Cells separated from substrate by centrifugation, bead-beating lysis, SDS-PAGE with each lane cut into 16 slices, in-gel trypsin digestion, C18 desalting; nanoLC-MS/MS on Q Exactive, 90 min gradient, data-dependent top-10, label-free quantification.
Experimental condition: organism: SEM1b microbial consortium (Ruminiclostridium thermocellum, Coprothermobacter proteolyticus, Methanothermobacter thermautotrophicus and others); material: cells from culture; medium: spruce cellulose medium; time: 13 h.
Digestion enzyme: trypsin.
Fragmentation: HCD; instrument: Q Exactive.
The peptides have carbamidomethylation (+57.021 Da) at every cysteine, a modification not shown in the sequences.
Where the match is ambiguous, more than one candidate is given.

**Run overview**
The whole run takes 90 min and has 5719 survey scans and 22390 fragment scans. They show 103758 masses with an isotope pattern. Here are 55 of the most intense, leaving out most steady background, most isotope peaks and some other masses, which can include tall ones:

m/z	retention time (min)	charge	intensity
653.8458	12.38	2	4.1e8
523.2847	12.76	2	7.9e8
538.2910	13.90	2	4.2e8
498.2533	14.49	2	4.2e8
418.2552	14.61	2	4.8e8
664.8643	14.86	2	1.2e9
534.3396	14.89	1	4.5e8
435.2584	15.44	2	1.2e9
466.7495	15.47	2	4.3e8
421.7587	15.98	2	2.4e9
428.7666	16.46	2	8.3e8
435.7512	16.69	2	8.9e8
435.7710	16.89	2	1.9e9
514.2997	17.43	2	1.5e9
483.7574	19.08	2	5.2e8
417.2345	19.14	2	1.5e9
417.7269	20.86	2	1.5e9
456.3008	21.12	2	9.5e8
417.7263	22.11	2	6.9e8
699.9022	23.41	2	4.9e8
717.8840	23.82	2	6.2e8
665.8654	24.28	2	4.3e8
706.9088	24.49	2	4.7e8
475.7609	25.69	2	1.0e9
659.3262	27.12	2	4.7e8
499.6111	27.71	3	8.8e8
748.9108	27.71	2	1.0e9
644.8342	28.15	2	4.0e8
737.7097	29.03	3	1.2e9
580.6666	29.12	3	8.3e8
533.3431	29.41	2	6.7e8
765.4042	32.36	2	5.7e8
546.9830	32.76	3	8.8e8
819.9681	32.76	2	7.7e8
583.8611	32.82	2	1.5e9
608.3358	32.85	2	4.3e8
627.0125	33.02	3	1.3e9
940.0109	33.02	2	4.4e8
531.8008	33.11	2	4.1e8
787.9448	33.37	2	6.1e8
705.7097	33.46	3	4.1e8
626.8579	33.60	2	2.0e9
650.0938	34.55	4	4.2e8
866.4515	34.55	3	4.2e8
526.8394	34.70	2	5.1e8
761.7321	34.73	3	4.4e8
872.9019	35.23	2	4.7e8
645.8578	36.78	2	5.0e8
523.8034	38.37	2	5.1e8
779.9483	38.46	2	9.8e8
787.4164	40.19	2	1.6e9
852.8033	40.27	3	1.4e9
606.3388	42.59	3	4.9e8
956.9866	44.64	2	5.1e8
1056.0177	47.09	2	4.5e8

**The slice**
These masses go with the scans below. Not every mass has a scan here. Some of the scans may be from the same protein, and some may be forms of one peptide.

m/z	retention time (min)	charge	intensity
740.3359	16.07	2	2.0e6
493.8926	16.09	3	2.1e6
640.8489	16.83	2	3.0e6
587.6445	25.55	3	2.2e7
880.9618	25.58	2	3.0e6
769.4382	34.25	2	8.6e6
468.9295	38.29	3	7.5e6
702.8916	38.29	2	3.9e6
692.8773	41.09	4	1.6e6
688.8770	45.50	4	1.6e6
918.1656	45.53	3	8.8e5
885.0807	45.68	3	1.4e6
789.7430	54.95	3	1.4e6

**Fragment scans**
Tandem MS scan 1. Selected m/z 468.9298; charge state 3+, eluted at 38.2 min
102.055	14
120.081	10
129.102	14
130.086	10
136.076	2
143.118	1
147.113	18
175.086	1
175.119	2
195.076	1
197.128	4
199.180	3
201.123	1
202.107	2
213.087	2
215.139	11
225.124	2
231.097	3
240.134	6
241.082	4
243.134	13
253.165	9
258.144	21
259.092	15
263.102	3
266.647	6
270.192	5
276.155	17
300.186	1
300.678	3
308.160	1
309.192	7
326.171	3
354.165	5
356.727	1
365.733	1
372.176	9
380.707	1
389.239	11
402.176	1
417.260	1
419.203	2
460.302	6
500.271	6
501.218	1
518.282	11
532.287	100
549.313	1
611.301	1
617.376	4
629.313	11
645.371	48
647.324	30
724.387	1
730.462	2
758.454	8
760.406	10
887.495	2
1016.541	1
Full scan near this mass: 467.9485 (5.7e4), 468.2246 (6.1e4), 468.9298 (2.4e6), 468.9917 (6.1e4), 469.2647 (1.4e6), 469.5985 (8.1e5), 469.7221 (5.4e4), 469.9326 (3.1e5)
Candidate peptides:
1) LRFDILEEIEK: 0.99
Labelled peaks: 532.287 is b4; 645.371 is b5; 647.324 is y5; 258.144 is y2-18; 147.113 is y1; 276.155 is y2; 259.092 is internal-EE; 102.055 is immonium E; 129.102 is y1-18; 243.134 is internal-LE; 389.239 is y3; 518.282 is y4; 215.139 is internal-LE-28; 629.313 is y5-18; 130.086 is y1-17; 120.081 is immonium F; 760.406 is y6; 253.165 is b2-17; 372.176 is internal-LEE; 758.454 is b6; 266.647 is b4^2; 500.271 is y4-18; 354.165 is internal-LEE-18; 270.192 is b2; 241.082 is internal-EE-18; 617.376 is a5; 231.097 is internal-EE-28; 263.102 is internal-FD; 419.203 is internal-RFD; 887.495 is b7; 730.462 is a6; 225.124 is internal-LE-18; 417.260 is b3; 501.218 is internal-EEIE; 380.707 is y6^2; 1016.541 is b8

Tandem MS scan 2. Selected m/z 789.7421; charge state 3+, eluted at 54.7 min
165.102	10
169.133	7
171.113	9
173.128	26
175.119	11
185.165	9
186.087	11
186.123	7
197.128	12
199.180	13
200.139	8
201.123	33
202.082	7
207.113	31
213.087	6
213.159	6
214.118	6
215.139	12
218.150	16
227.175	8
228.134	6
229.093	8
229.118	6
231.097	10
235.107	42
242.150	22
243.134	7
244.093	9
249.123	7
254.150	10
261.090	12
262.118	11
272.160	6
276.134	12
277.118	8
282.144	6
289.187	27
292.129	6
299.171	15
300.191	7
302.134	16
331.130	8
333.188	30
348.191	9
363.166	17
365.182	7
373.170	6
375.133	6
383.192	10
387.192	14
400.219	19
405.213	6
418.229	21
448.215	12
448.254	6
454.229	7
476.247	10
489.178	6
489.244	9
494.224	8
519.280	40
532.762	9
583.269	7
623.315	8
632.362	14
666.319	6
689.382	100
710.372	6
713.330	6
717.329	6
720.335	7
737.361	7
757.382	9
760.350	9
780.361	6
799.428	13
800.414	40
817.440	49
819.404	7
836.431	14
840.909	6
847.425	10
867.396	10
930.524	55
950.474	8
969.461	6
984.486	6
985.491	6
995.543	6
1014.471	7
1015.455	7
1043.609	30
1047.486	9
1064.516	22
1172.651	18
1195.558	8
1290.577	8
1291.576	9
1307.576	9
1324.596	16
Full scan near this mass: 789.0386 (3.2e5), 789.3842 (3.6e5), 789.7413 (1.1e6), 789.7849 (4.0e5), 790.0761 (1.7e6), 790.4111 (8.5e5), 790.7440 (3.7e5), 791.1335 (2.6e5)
Candidate peptides:
1) YAIGAFNVNNMEIIQGITEAAK: 0.99
Labelled peaks: 689.382 is y7; 930.524 is y9; 817.440 is y8; 235.107 is b2; 519.280 is y5; 800.414 is y8-17; 201.123 is y2-17; 207.113 is a2; 1043.609 is y10; 289.187 is y3; 1064.516 is b10; 242.150 is internal-IQ; 418.229 is y4; 400.219 is y4-18; 1172.651 is y11; 302.134 is internal-TEA; 218.150 is y2; 1324.596 is b12; 299.171 is internal-IQG; 632.362 is y6; 836.431 is b8; 199.180 is internal-II-28; 799.428 is y8-18; 261.090 is internal-ME; 276.134 is internal-GAF; 197.128 is internal-IT-18; 215.139 is internal-IT; 186.087 is internal-QG; 262.118 is internal-FN; 476.247 is b5; 231.097 is internal-TE; 171.113 is internal-IG; 757.382 is y14-18^2; 1047.486 is b10-17; 1307.576 is b12-17; 348.191 is b3; 200.139 is y2-18; 229.093 is internal-NN; 1195.558 is b11; 950.474 is b9; 227.175 is internal-II; 623.315 is b6; 720.335 is b7-17; 186.123 is internal-NV-28; 243.134 is internal-EI; 737.361 is b7; 819.404 is b8-17; 489.178 is internal-NNME; 373.170 is internal-TEAA; 272.160 is y3-17; 214.118 is internal-NV; 405.213 is b4; 375.133 is internal-NME; 448.254 is a5; 213.087 is internal-TE-18

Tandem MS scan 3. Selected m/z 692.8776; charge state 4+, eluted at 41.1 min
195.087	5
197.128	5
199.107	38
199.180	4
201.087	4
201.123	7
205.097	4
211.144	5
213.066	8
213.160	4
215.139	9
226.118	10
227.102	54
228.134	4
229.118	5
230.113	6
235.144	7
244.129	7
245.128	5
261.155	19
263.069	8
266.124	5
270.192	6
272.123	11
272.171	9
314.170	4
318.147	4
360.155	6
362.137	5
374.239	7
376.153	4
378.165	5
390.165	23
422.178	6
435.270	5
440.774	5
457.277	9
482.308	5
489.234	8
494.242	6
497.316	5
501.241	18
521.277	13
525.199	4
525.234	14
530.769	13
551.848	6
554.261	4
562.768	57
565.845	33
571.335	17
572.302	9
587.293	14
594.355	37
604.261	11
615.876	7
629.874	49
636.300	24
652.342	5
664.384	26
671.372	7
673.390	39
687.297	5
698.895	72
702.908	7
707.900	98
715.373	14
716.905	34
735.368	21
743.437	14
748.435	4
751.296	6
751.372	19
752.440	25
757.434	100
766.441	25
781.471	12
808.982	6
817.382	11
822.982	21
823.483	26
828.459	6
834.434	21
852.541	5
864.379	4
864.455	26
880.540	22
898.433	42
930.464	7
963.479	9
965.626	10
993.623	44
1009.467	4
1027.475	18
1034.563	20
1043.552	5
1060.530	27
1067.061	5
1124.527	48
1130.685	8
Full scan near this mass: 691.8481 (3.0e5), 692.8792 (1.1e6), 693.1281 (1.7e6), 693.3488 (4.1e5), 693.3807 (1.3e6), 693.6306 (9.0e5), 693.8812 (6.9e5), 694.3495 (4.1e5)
Candidate peptides:
1) RLPGFPIVLHGASSVIPEYVDM(ox)INK: 0.99
Labelled peaks: 757.434 is b15-18^2; 707.900 is b14-18^2; 562.768 is y9^2; 227.102 is internal-PE; 629.874 is b12^2; 1124.527 is y9; 993.623 is b9; 898.433 is y7; 673.390 is b13^2; 199.107 is internal-PE-28; 594.355 is b11^2; 716.905 is b14^2; 565.845 is b10^2; 1060.530 is y9-64; 664.384 is b13-18^2; 823.483 is b16^2 isotope; 766.441 is b15^2; 636.300 is y5; 390.165 is internal-PEY; 880.540 is b8; 735.368 is y6; 834.434 is y7-64; 822.982 is b16^2; 261.155 is y2; 1027.475 is y8; 571.335 is b5; 521.277 is y4; 530.769 is y9-64^2; 781.471 is b7; 604.261 is internal-PEYVD; 965.626 is a9; 572.302 is y5-64; 963.479 is y8-64; 457.277 is y4-64; 1130.685 is b10; 263.069 is internal-DM(ox); 489.234 is internal-PEYV; 244.129 is y2-17; 671.372 is y6-64; 374.239 is y3; 751.296 is internal-PEYVDM(ox); 270.192 is b2; 362.137 is internal-VDM(ox); 852.541 is a8; 195.087 is internal-HG; 378.165 is internal-YVD; 440.774 is b8^2; 211.144 is internal-LP; 266.124 is internal-HGA; 245.128 is internal-FP; 497.316 is b9^2; 376.153 is internal-DM(ox)I; 228.134 is internal-IN; 1009.467 is y8-18; 213.160 is internal-IV; 205.097 is internal-GF; 525.199 is internal-YVDM(ox)

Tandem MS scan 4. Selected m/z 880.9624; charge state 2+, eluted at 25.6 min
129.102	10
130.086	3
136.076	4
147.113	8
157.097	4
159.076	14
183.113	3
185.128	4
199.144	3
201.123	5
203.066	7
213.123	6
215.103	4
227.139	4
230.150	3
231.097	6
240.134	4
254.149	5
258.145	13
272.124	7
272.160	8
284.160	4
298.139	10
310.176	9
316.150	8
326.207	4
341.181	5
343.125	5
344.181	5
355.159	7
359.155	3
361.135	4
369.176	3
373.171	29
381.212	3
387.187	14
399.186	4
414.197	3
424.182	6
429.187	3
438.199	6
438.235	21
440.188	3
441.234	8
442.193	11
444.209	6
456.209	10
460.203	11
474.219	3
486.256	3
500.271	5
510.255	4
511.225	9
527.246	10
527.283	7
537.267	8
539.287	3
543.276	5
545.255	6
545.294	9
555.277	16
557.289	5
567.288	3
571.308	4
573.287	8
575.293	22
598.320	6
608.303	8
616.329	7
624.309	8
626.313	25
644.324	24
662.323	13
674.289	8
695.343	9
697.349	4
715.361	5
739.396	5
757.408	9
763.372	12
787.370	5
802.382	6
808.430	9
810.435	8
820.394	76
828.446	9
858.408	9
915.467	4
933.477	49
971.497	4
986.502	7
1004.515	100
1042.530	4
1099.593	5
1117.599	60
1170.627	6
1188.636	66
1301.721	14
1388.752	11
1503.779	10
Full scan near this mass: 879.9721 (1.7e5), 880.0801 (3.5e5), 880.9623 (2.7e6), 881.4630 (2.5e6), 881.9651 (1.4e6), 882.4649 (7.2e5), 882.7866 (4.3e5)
Candidate peptides:
1) TGVDSLAIAIGTSHGAYK: 0.99
Labelled peaks: 1004.515 is y10; 820.394 is y8; 1188.636 is y12; 1117.599 is y11; 933.477 is y9; 373.171 is b4; 626.313 is b7-18; 644.324 is b7; 575.293 is y5; 438.235 is y4; 555.277 is b6-18; 159.076 is b2; 1301.721 is y13; 387.187 is internal-DSLA; 662.323 is y6; 258.145 is b3; 763.372 is y7; 460.203 is b5; 442.193 is b5-18; 1388.752 is y14; 129.102 is y1-18; 298.139 is internal-DSL-18; 1503.779 is y15; 310.176 is y2; 757.408 is b8; 828.446 is b9; 545.294 is a6; 147.113 is y1; 316.150 is internal-DSL; 810.435 is b9-18; 573.287 is b6; 272.160 is internal-SLA; 272.124 is internal-GVD; 355.159 is b4-18; 616.329 is a7; 986.502 is y10-18; 203.066 is internal-DS; 802.382 is y8-18; 1170.627 is y12-18; 201.123 is internal-SL; 739.396 is b8-18; 254.149 is internal-SLA-18; 1099.593 is b12; 136.076 is immonium Y; 185.128 is internal-LA; 157.097 is internal-GV; 915.467 is y9-18; 240.134 is b3-18; 215.103 is internal-VD; 183.113 is internal-SL-18; 381.212 is y3; 359.155 is internal-GVDS; 130.086 is y1-17; 230.150 is a3; 429.187 is internal-HGAY

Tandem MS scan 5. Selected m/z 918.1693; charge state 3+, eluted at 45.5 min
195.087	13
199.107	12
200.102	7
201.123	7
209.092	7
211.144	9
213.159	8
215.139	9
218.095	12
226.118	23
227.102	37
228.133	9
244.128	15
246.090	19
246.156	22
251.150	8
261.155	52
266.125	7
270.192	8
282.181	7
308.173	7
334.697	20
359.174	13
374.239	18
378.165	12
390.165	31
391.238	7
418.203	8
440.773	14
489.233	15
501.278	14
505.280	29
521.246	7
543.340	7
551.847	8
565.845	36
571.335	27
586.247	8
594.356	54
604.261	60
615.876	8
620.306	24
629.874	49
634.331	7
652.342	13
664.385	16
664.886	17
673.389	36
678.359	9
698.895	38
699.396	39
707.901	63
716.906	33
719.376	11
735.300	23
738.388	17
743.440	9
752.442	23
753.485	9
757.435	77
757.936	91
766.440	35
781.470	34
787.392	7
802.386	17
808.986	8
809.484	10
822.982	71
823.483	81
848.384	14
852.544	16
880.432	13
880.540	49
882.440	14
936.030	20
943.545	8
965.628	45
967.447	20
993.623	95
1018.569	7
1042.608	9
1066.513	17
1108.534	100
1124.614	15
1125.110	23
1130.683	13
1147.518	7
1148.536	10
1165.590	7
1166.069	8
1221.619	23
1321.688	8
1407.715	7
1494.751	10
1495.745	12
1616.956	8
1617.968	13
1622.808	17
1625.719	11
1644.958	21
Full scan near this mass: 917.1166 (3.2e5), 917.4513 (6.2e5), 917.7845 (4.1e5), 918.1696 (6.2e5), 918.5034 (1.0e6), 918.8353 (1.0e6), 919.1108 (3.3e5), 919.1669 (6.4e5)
Relative to scan 3, the neutral mass is about 16.00 Da lighter. Recurring here: scan 3's b11^2, b12^2, b13^2, b14^2, b15^2, b16^2, y2 and y3. Moved by the same mass: scan 3's y4 to 505.280, y5 to 620.306, y6 to 719.376, y7 to 882.440, y9 to 1108.534.
Candidate peptides:
1) RLPGFPIVLHGASSVIPEYVDMINK: 0.99
Labelled peaks: 1108.534 is y9; 993.623 is b9; 757.936 is b15-18^2 isotope; 823.483 is b16^2 isotope; 757.435 is b15-18^2; 822.982 is b16^2; 707.901 is b14-18^2; 604.261 is internal-PEYVD; 594.356 is b11^2; 261.155 is y2; 880.540 is b8; 629.874 is b12^2; 965.628 is a9; 227.102 is internal-PE; 565.845 is b10^2; 673.389 is b13^2; 766.440 is b15^2; 781.470 is b7; 716.906 is b14^2; 390.165 is internal-PEY; 505.280 is y4; 571.335 is b5; 620.306 is y5; 1125.110 is b21^2 isotope; 735.300 is internal-PEYVDM; 1221.619 is y10; 1644.958 is b16; 936.030 is b18^2; 334.697 is b6^2; 374.239 is y3; 1622.808 is y15; 664.886 is b13-18^2 isotope; 664.385 is b13-18^2; 852.544 is a8; 1124.614 is b21^2; 244.128 is y2-17; 489.233 is internal-PEYV; 440.773 is b8^2; 882.440 is y7; 195.087 is internal-HG; 359.174 is internal-MIN; 1130.683 is b10; 880.432 is y16^2; 1617.968 is a16 isotope; 1495.745 is y13 isotope; 378.165 is internal-YVD; 199.107 is internal-PE-28; 719.376 is y6; 1494.751 is y13; 228.133 is internal-IN; 211.144 is internal-LP; 1616.956 is a16; 251.150 is internal-LH; 270.192 is b2; 213.159 is internal-IV; 391.238 is b7^2; 209.092 is internal-PE-18; 543.340 is a5; 1407.715 is y12; 308.173 is internal-LHG; 266.125 is internal-HGA

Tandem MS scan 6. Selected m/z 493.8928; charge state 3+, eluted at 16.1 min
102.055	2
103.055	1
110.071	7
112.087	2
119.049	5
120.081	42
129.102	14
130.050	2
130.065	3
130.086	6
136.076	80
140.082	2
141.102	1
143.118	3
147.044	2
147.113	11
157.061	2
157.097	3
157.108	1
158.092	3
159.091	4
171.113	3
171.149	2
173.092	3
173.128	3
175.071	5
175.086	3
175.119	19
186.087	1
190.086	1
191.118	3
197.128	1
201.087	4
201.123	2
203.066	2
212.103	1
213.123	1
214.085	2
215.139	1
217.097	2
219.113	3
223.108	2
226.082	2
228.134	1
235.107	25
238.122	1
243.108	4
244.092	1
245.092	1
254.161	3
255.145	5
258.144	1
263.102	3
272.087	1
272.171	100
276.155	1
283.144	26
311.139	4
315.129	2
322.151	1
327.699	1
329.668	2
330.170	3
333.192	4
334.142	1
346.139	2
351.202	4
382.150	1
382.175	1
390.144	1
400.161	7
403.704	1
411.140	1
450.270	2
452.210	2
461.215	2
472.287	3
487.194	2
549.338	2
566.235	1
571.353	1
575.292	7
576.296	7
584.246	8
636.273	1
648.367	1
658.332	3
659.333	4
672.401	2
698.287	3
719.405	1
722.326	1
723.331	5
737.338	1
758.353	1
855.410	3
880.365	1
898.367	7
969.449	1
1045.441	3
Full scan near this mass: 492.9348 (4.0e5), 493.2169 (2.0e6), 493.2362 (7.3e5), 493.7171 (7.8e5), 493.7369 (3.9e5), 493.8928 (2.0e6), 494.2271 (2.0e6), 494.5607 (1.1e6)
Candidate peptides:
1) YFAENPSHFDPR: 0.99
Labelled peaks: 272.171 is y2; 136.076 is immonium Y; 120.081 is immonium F; 283.144 is a2; 235.107 is internal-FD-28; 175.119 is y1; 584.246 is internal-PSHFD; 110.071 is immonium H; 400.161 is internal-HFD; 255.145 is y2-17; 311.139 is b2; 201.087 is internal-AE; 263.102 is internal-FD; 855.410 is y7; 173.092 is internal-AE-28; 158.092 is y1-17; 219.113 is internal-FA; 191.118 is internal-FA-28; 254.161 is y2-18; 315.129 is internal-AEN; 102.055 is immonium E; 487.194 is internal-SHFD; 112.087 is immonium R-17; 226.082 is internal-EN-18; 157.108 is y1-18; 322.151 is internal-PSH; 244.092 is internal-EN; 212.103 is internal-NP; 969.449 is y8; 758.353 is y6; 382.175 is b3

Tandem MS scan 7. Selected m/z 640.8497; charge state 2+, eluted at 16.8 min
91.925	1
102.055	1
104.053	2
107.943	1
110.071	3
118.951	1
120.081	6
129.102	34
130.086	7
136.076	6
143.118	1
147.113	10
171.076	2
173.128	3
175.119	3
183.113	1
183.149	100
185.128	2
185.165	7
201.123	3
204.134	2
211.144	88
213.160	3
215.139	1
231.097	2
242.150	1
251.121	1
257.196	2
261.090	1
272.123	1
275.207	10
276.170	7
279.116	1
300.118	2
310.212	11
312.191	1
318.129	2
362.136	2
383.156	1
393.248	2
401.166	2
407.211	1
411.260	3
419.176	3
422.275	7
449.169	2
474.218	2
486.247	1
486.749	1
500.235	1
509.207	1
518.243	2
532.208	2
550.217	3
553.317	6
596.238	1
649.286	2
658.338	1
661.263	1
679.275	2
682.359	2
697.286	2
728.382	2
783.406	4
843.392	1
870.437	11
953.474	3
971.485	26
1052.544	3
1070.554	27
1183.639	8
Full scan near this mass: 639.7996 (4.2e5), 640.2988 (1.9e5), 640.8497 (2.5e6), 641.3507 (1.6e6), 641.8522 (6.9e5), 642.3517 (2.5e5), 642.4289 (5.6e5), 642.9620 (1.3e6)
Candidate peptides:
1) PLVTSTEMFKK: 0.99
Labelled peaks: 183.149 is a2; 211.144 is b2; 129.102 is y1-18; 1070.554 is y9; 971.485 is y8; 310.212 is b3; 870.437 is y7; 147.113 is y1; 275.207 is y2; 1183.639 is y10; 422.275 is y3; 276.170 is internal-FK; 130.086 is y1-17; 185.165 is internal-LV-28; 120.081 is immonium F; 553.317 is y4; 783.406 is y6; 411.260 is b4; 201.123 is internal-VT; 213.160 is internal-LV; 419.176 is internal-TSTE; 1052.544 is y9-18; 173.128 is internal-VT-28; 953.474 is y8-18; 318.129 is internal-STE; 257.196 is y2-18; 362.136 is internal-TEM; 682.359 is y5; 300.118 is internal-STE-18; 393.248 is b4-18; 104.053 is immonium M; 231.097 is internal-TE; 449.169 is internal-STEM; 728.382 is b7; 486.749 is y8^2 isotope; 183.113 is internal-VT-18; 261.090 is internal-EM; 102.055 is immonium E; 486.247 is y8^2; 407.211 is internal-MFK; 251.121 is internal-MF-28; 509.207 is internal-TEMF; 279.116 is internal-MF

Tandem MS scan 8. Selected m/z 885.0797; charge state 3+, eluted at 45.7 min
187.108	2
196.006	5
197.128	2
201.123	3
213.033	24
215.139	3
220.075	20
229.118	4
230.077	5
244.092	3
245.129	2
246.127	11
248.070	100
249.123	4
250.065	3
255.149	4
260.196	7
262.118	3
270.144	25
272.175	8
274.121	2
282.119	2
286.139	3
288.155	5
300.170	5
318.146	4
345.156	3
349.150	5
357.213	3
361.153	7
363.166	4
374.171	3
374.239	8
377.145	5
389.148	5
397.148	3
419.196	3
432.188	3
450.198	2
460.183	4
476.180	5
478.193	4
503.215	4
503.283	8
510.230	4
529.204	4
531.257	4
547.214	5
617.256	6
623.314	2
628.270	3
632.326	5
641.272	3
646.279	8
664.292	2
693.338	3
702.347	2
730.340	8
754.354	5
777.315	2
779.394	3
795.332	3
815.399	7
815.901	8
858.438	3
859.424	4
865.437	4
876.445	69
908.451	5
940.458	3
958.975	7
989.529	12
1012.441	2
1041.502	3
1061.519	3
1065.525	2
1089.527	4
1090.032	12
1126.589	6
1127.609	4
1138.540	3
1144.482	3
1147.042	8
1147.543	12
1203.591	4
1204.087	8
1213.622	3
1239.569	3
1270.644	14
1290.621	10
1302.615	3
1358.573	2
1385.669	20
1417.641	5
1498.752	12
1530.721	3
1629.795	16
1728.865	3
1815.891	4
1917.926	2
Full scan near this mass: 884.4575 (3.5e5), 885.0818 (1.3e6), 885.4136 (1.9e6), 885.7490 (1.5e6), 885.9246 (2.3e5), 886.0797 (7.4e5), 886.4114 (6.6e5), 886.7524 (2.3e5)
Candidate peptides:
1) SCIDGGFTSVMIDGSHLPFEENIK: 0.99
Labelled peaks: 248.070 is b2; 876.445 is y7; 270.144 is internal-TSV-18; 220.075 is a2; 1385.669 is y12; 1629.795 is y14; 1270.644 is y11; 1498.752 is y13; 989.529 is y8; 1147.543 is y21^2 isotope; 246.127 is internal-CI-28; 374.239 is y3; 815.901 is y14^2 isotope; 1204.087 is y22^2 isotope; 1147.042 is y21^2; 730.340 is internal-PFEENI; 503.283 is y4; 361.153 is b3; 260.196 is y2; 958.975 is y17^2; 815.399 is y14^2; 617.256 is internal-PFEEN; 1126.589 is y9; 230.077 is internal-DGG; 377.145 is internal-DGGF; 288.155 is internal-TSV; 389.148 is internal-CID; 908.451 is y16^2; 632.326 is y5; 476.180 is b4; 318.146 is internal-SVM; 229.118 is internal-ID; 1089.527 is y20^2; 1815.891 is y16; 1203.591 is y22^2; 363.166 is internal-GGFT; 503.215 is internal-PFEE; 249.123 is internal-FT; 859.424 is y7-17; 1213.622 is y10; 1138.540 is y21-17^2; 201.123 is internal-ID-28; 1728.865 is y15; 374.171 is internal-PFE; 397.148 is internal-DGSH; 262.118 is internal-GGF; 858.438 is y7-18; 779.394 is y6; 357.213 is y3-17; 244.092 is internal-EN; 419.196 is internal-TSVM; 286.139 is internal-IDG; 693.338 is y12^2; 187.108 is internal-SV; 282.119 is internal-GSH; 274.121 is internal-CI; 245.129 is internal-PF

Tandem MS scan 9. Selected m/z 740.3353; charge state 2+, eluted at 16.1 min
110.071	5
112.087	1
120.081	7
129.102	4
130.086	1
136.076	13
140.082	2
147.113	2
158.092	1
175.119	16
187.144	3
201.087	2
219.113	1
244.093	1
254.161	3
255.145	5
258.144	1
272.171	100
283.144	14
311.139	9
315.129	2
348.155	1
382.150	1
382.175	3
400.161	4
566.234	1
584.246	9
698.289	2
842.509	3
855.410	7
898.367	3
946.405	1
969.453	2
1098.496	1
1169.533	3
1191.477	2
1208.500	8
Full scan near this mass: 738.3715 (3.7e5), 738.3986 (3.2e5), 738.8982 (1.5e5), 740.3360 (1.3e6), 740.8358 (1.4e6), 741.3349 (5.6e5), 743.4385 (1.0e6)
The same neutral mass as scan 6, at another charge and at about the same time. Shared peaks include scan 6's b2, b3, y1, y2, y7 and y8.
Candidate peptides:
1) YFAENPSHFDPR: 0.99
Labelled peaks: 272.171 is y2; 175.119 is y1; 283.144 is a2; 136.076 is immonium Y; 311.139 is b2; 584.246 is internal-PSHFD; 1208.500 is b10; 120.081 is immonium F; 855.410 is y7; 110.071 is immonium H; 255.145 is y2-17; 400.161 is internal-HFD; 382.175 is b3; 254.161 is y2-18; 1169.533 is y10; 969.453 is y8; 201.087 is internal-AE; 315.129 is internal-AEN; 1191.477 is b10-17; 158.092 is y1-17; 219.113 is internal-FA; 112.087 is immonium R-17; 1098.496 is y9; 946.405 is b8; 244.093 is internal-EN; 348.155 is internal-FAE

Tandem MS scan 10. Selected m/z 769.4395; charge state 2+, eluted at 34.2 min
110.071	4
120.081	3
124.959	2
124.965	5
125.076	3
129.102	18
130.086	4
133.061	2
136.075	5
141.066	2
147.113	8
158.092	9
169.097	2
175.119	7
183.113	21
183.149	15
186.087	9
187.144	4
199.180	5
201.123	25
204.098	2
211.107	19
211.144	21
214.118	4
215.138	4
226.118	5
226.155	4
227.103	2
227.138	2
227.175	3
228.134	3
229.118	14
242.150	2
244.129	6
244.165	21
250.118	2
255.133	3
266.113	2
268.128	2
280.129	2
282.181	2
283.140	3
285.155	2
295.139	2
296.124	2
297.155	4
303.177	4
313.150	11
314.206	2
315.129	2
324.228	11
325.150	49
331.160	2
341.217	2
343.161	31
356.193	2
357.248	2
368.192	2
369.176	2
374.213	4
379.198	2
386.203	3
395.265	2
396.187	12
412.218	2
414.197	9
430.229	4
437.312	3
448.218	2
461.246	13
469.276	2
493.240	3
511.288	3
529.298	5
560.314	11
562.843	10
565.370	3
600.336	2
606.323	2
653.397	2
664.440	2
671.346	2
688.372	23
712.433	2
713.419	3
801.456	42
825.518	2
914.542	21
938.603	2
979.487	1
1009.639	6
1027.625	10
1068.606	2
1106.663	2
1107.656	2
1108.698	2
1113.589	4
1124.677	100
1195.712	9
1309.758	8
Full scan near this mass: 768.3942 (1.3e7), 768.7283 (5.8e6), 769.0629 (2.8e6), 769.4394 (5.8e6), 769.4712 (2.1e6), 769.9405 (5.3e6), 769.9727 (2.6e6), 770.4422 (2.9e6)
Candidate peptides:
1) EVNAPLILQVSAGAR: 0.99
Labelled peaks: 1124.677 is y11; 325.150 is b3-18; 801.456 is y8; 343.161 is b3; 201.123 is a2; 688.372 is y7; 211.144 is internal-PL; 914.542 is y9; 211.107 is b2-18; 183.149 is internal-PL-28; 229.118 is b2; 461.246 is y5; 396.187 is b4-18; 560.314 is y6; 324.228 is internal-PLI; 562.843 is y11^2; 1027.625 is y10; 186.087 is internal-NA; 158.092 is y1-17; 414.197 is b4; 1195.712 is y12; 1309.758 is y13; 175.119 is y1; 199.180 is internal-LI-28; 374.213 is y4; 303.177 is y3; 214.118 is internal-VN; 386.203 is a4; 493.240 is b5-18; 283.140 is internal-NAP; 565.370 is internal-PLILQ; 227.175 is internal-LI; 228.134 is internal-QV; 437.312 is internal-PLIL; 1107.656 is y11-17; 242.150 is internal-LQ; 664.440 is internal-PLILQV; 169.097 is internal-AP; 606.323 is b6-18; 671.346 is y7-17; 341.217 is internal-LQV; 285.155 is internal-VNA; 1106.663 is y11-18; 282.181 is internal-APL; 395.265 is internal-APLI
Probably mixed in: VSDKVALLQNLLPK, charge 2, m/z 769.47; its peaks: 147.113 is y1; 244.165 is y2; 357.248 is y3; 430.229 is b4; 529.298 is b5; 600.336 is b6; 712.433 is y6; 713.419 is b7; 825.518 is y7; 938.603 is y8; 1009.639 is y9; 1068.606 is b10

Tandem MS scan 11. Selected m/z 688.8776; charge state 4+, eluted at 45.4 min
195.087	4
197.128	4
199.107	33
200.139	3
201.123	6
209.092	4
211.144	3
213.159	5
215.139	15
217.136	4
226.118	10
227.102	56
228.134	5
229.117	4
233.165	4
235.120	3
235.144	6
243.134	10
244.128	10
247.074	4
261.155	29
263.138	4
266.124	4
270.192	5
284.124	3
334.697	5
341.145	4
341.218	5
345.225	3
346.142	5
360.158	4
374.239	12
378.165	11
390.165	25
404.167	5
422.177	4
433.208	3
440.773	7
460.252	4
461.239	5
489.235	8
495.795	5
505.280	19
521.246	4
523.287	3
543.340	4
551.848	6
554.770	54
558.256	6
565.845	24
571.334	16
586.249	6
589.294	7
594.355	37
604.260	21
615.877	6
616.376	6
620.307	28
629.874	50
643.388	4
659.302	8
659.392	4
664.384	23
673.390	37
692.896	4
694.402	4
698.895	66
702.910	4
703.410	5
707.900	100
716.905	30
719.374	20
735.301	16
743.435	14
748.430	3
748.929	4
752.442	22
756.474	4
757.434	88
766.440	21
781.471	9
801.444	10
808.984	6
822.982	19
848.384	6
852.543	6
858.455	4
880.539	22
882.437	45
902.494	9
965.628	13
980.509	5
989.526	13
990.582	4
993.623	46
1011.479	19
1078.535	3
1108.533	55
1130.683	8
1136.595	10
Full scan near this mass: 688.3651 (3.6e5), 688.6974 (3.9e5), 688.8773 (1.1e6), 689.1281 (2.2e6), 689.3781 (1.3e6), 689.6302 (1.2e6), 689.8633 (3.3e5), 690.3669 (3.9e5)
Same neutral mass as scan 5, in a different charge state and at about the same time. Shared peaks include that scan's b16^2, y2, y3, y4, y5, y6, y7 and y9.
Candidate peptides:
1) RLPGFPIVLHGASSVIPEYVDMINK: 0.99
Labelled peaks: 707.900 is b14-18^2; 757.434 is b15-18^2; 227.102 is internal-PE; 1108.533 is y9; 554.770 is y9^2; 629.874 is b12^2; 993.623 is b9; 882.437 is y7; 673.390 is b13^2; 594.355 is b11^2; 199.107 is internal-PE-28; 716.905 is b14^2; 261.155 is y2; 620.307 is y5; 390.165 is internal-PEY; 565.845 is b10^2; 664.384 is b13-18^2; 880.539 is b8; 604.260 is internal-PEYVD; 766.440 is b15^2; 719.374 is y6; 822.982 is b16^2; 505.280 is y4; 1011.479 is y8; 571.334 is b5; 735.301 is internal-PEYVDM; 965.628 is a9; 374.239 is y3; 378.165 is internal-YVD; 244.128 is y2-17; 781.471 is b7; 1130.683 is b10; 489.235 is internal-PEYV; 440.773 is b8^2; 235.144 is internal-YV-28; 852.543 is a8; 346.142 is internal-VDM; 228.134 is internal-IN; 334.697 is b6^2; 270.192 is b2; 213.159 is internal-IV; 360.158 is internal-DMI; 209.092 is internal-PE-18; 266.124 is internal-HGA; 195.087 is internal-HG; 247.074 is internal-DM; 263.138 is internal-YV; 543.340 is a5; 433.208 is y7-17^2; 211.144 is internal-LP; 200.139 is internal-IN-28

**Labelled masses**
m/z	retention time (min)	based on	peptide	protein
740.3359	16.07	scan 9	YFAENPSHFDPR	Fructose-bisphosphate aldolase (A3DCA8)
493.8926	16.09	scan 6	YFAENPSHFDPR	Fructose-bisphosphate aldolase (A3DCA8)
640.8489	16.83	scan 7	PLVTSTEMFKK	Fructose-bisphosphate aldolase (A3DCA8)
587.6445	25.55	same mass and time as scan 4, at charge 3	TGVDSLAIAIGTSHGAYK	Fructose-bisphosphate aldolase (A3DCA8)
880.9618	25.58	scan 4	TGVDSLAIAIGTSHGAYK	Fructose-bisphosphate aldolase (A3DCA8)
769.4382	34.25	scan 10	EVNAPLILQVSAGAR	Fructose-bisphosphate aldolase (A3DCA8)
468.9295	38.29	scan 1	LRFDILEEIEK	Fructose-bisphosphate aldolase (A3DCA8)
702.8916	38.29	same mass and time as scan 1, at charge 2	LRFDILEEIEK	Fructose-bisphosphate aldolase (A3DCA8)
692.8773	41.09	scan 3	RLPGFPIVLHGASSVIPEYVDM(ox)INK	Fructose-bisphosphate aldolase (A3DCA8)
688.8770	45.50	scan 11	RLPGFPIVLHGASSVIPEYVDMINK	Fructose-bisphosphate aldolase (A3DCA8)
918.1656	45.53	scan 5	RLPGFPIVLHGASSVIPEYVDMINK	Fructose-bisphosphate aldolase (A3DCA8)
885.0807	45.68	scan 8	SCIDGGFTSVMIDGSHLPFEENIK	Fructose-bisphosphate aldolase (A3DCA8)
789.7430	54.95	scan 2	YAIGAFNVNNMEIIQGITEAAK	Fructose-bisphosphate aldolase (A3DCA8)

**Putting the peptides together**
- Scans 1, 2, 3, 4, 5, 6, 7, 8, 9, 10 and 11: 8 peptides of Fructose-bisphosphate aldolase (Cthe_0349, A3DCA8, Acetivibrio thermocellus). These scans cover residues 2-12, 18-54, 92-115, 167-184, 191-226 and 270-281 of its 309 residues.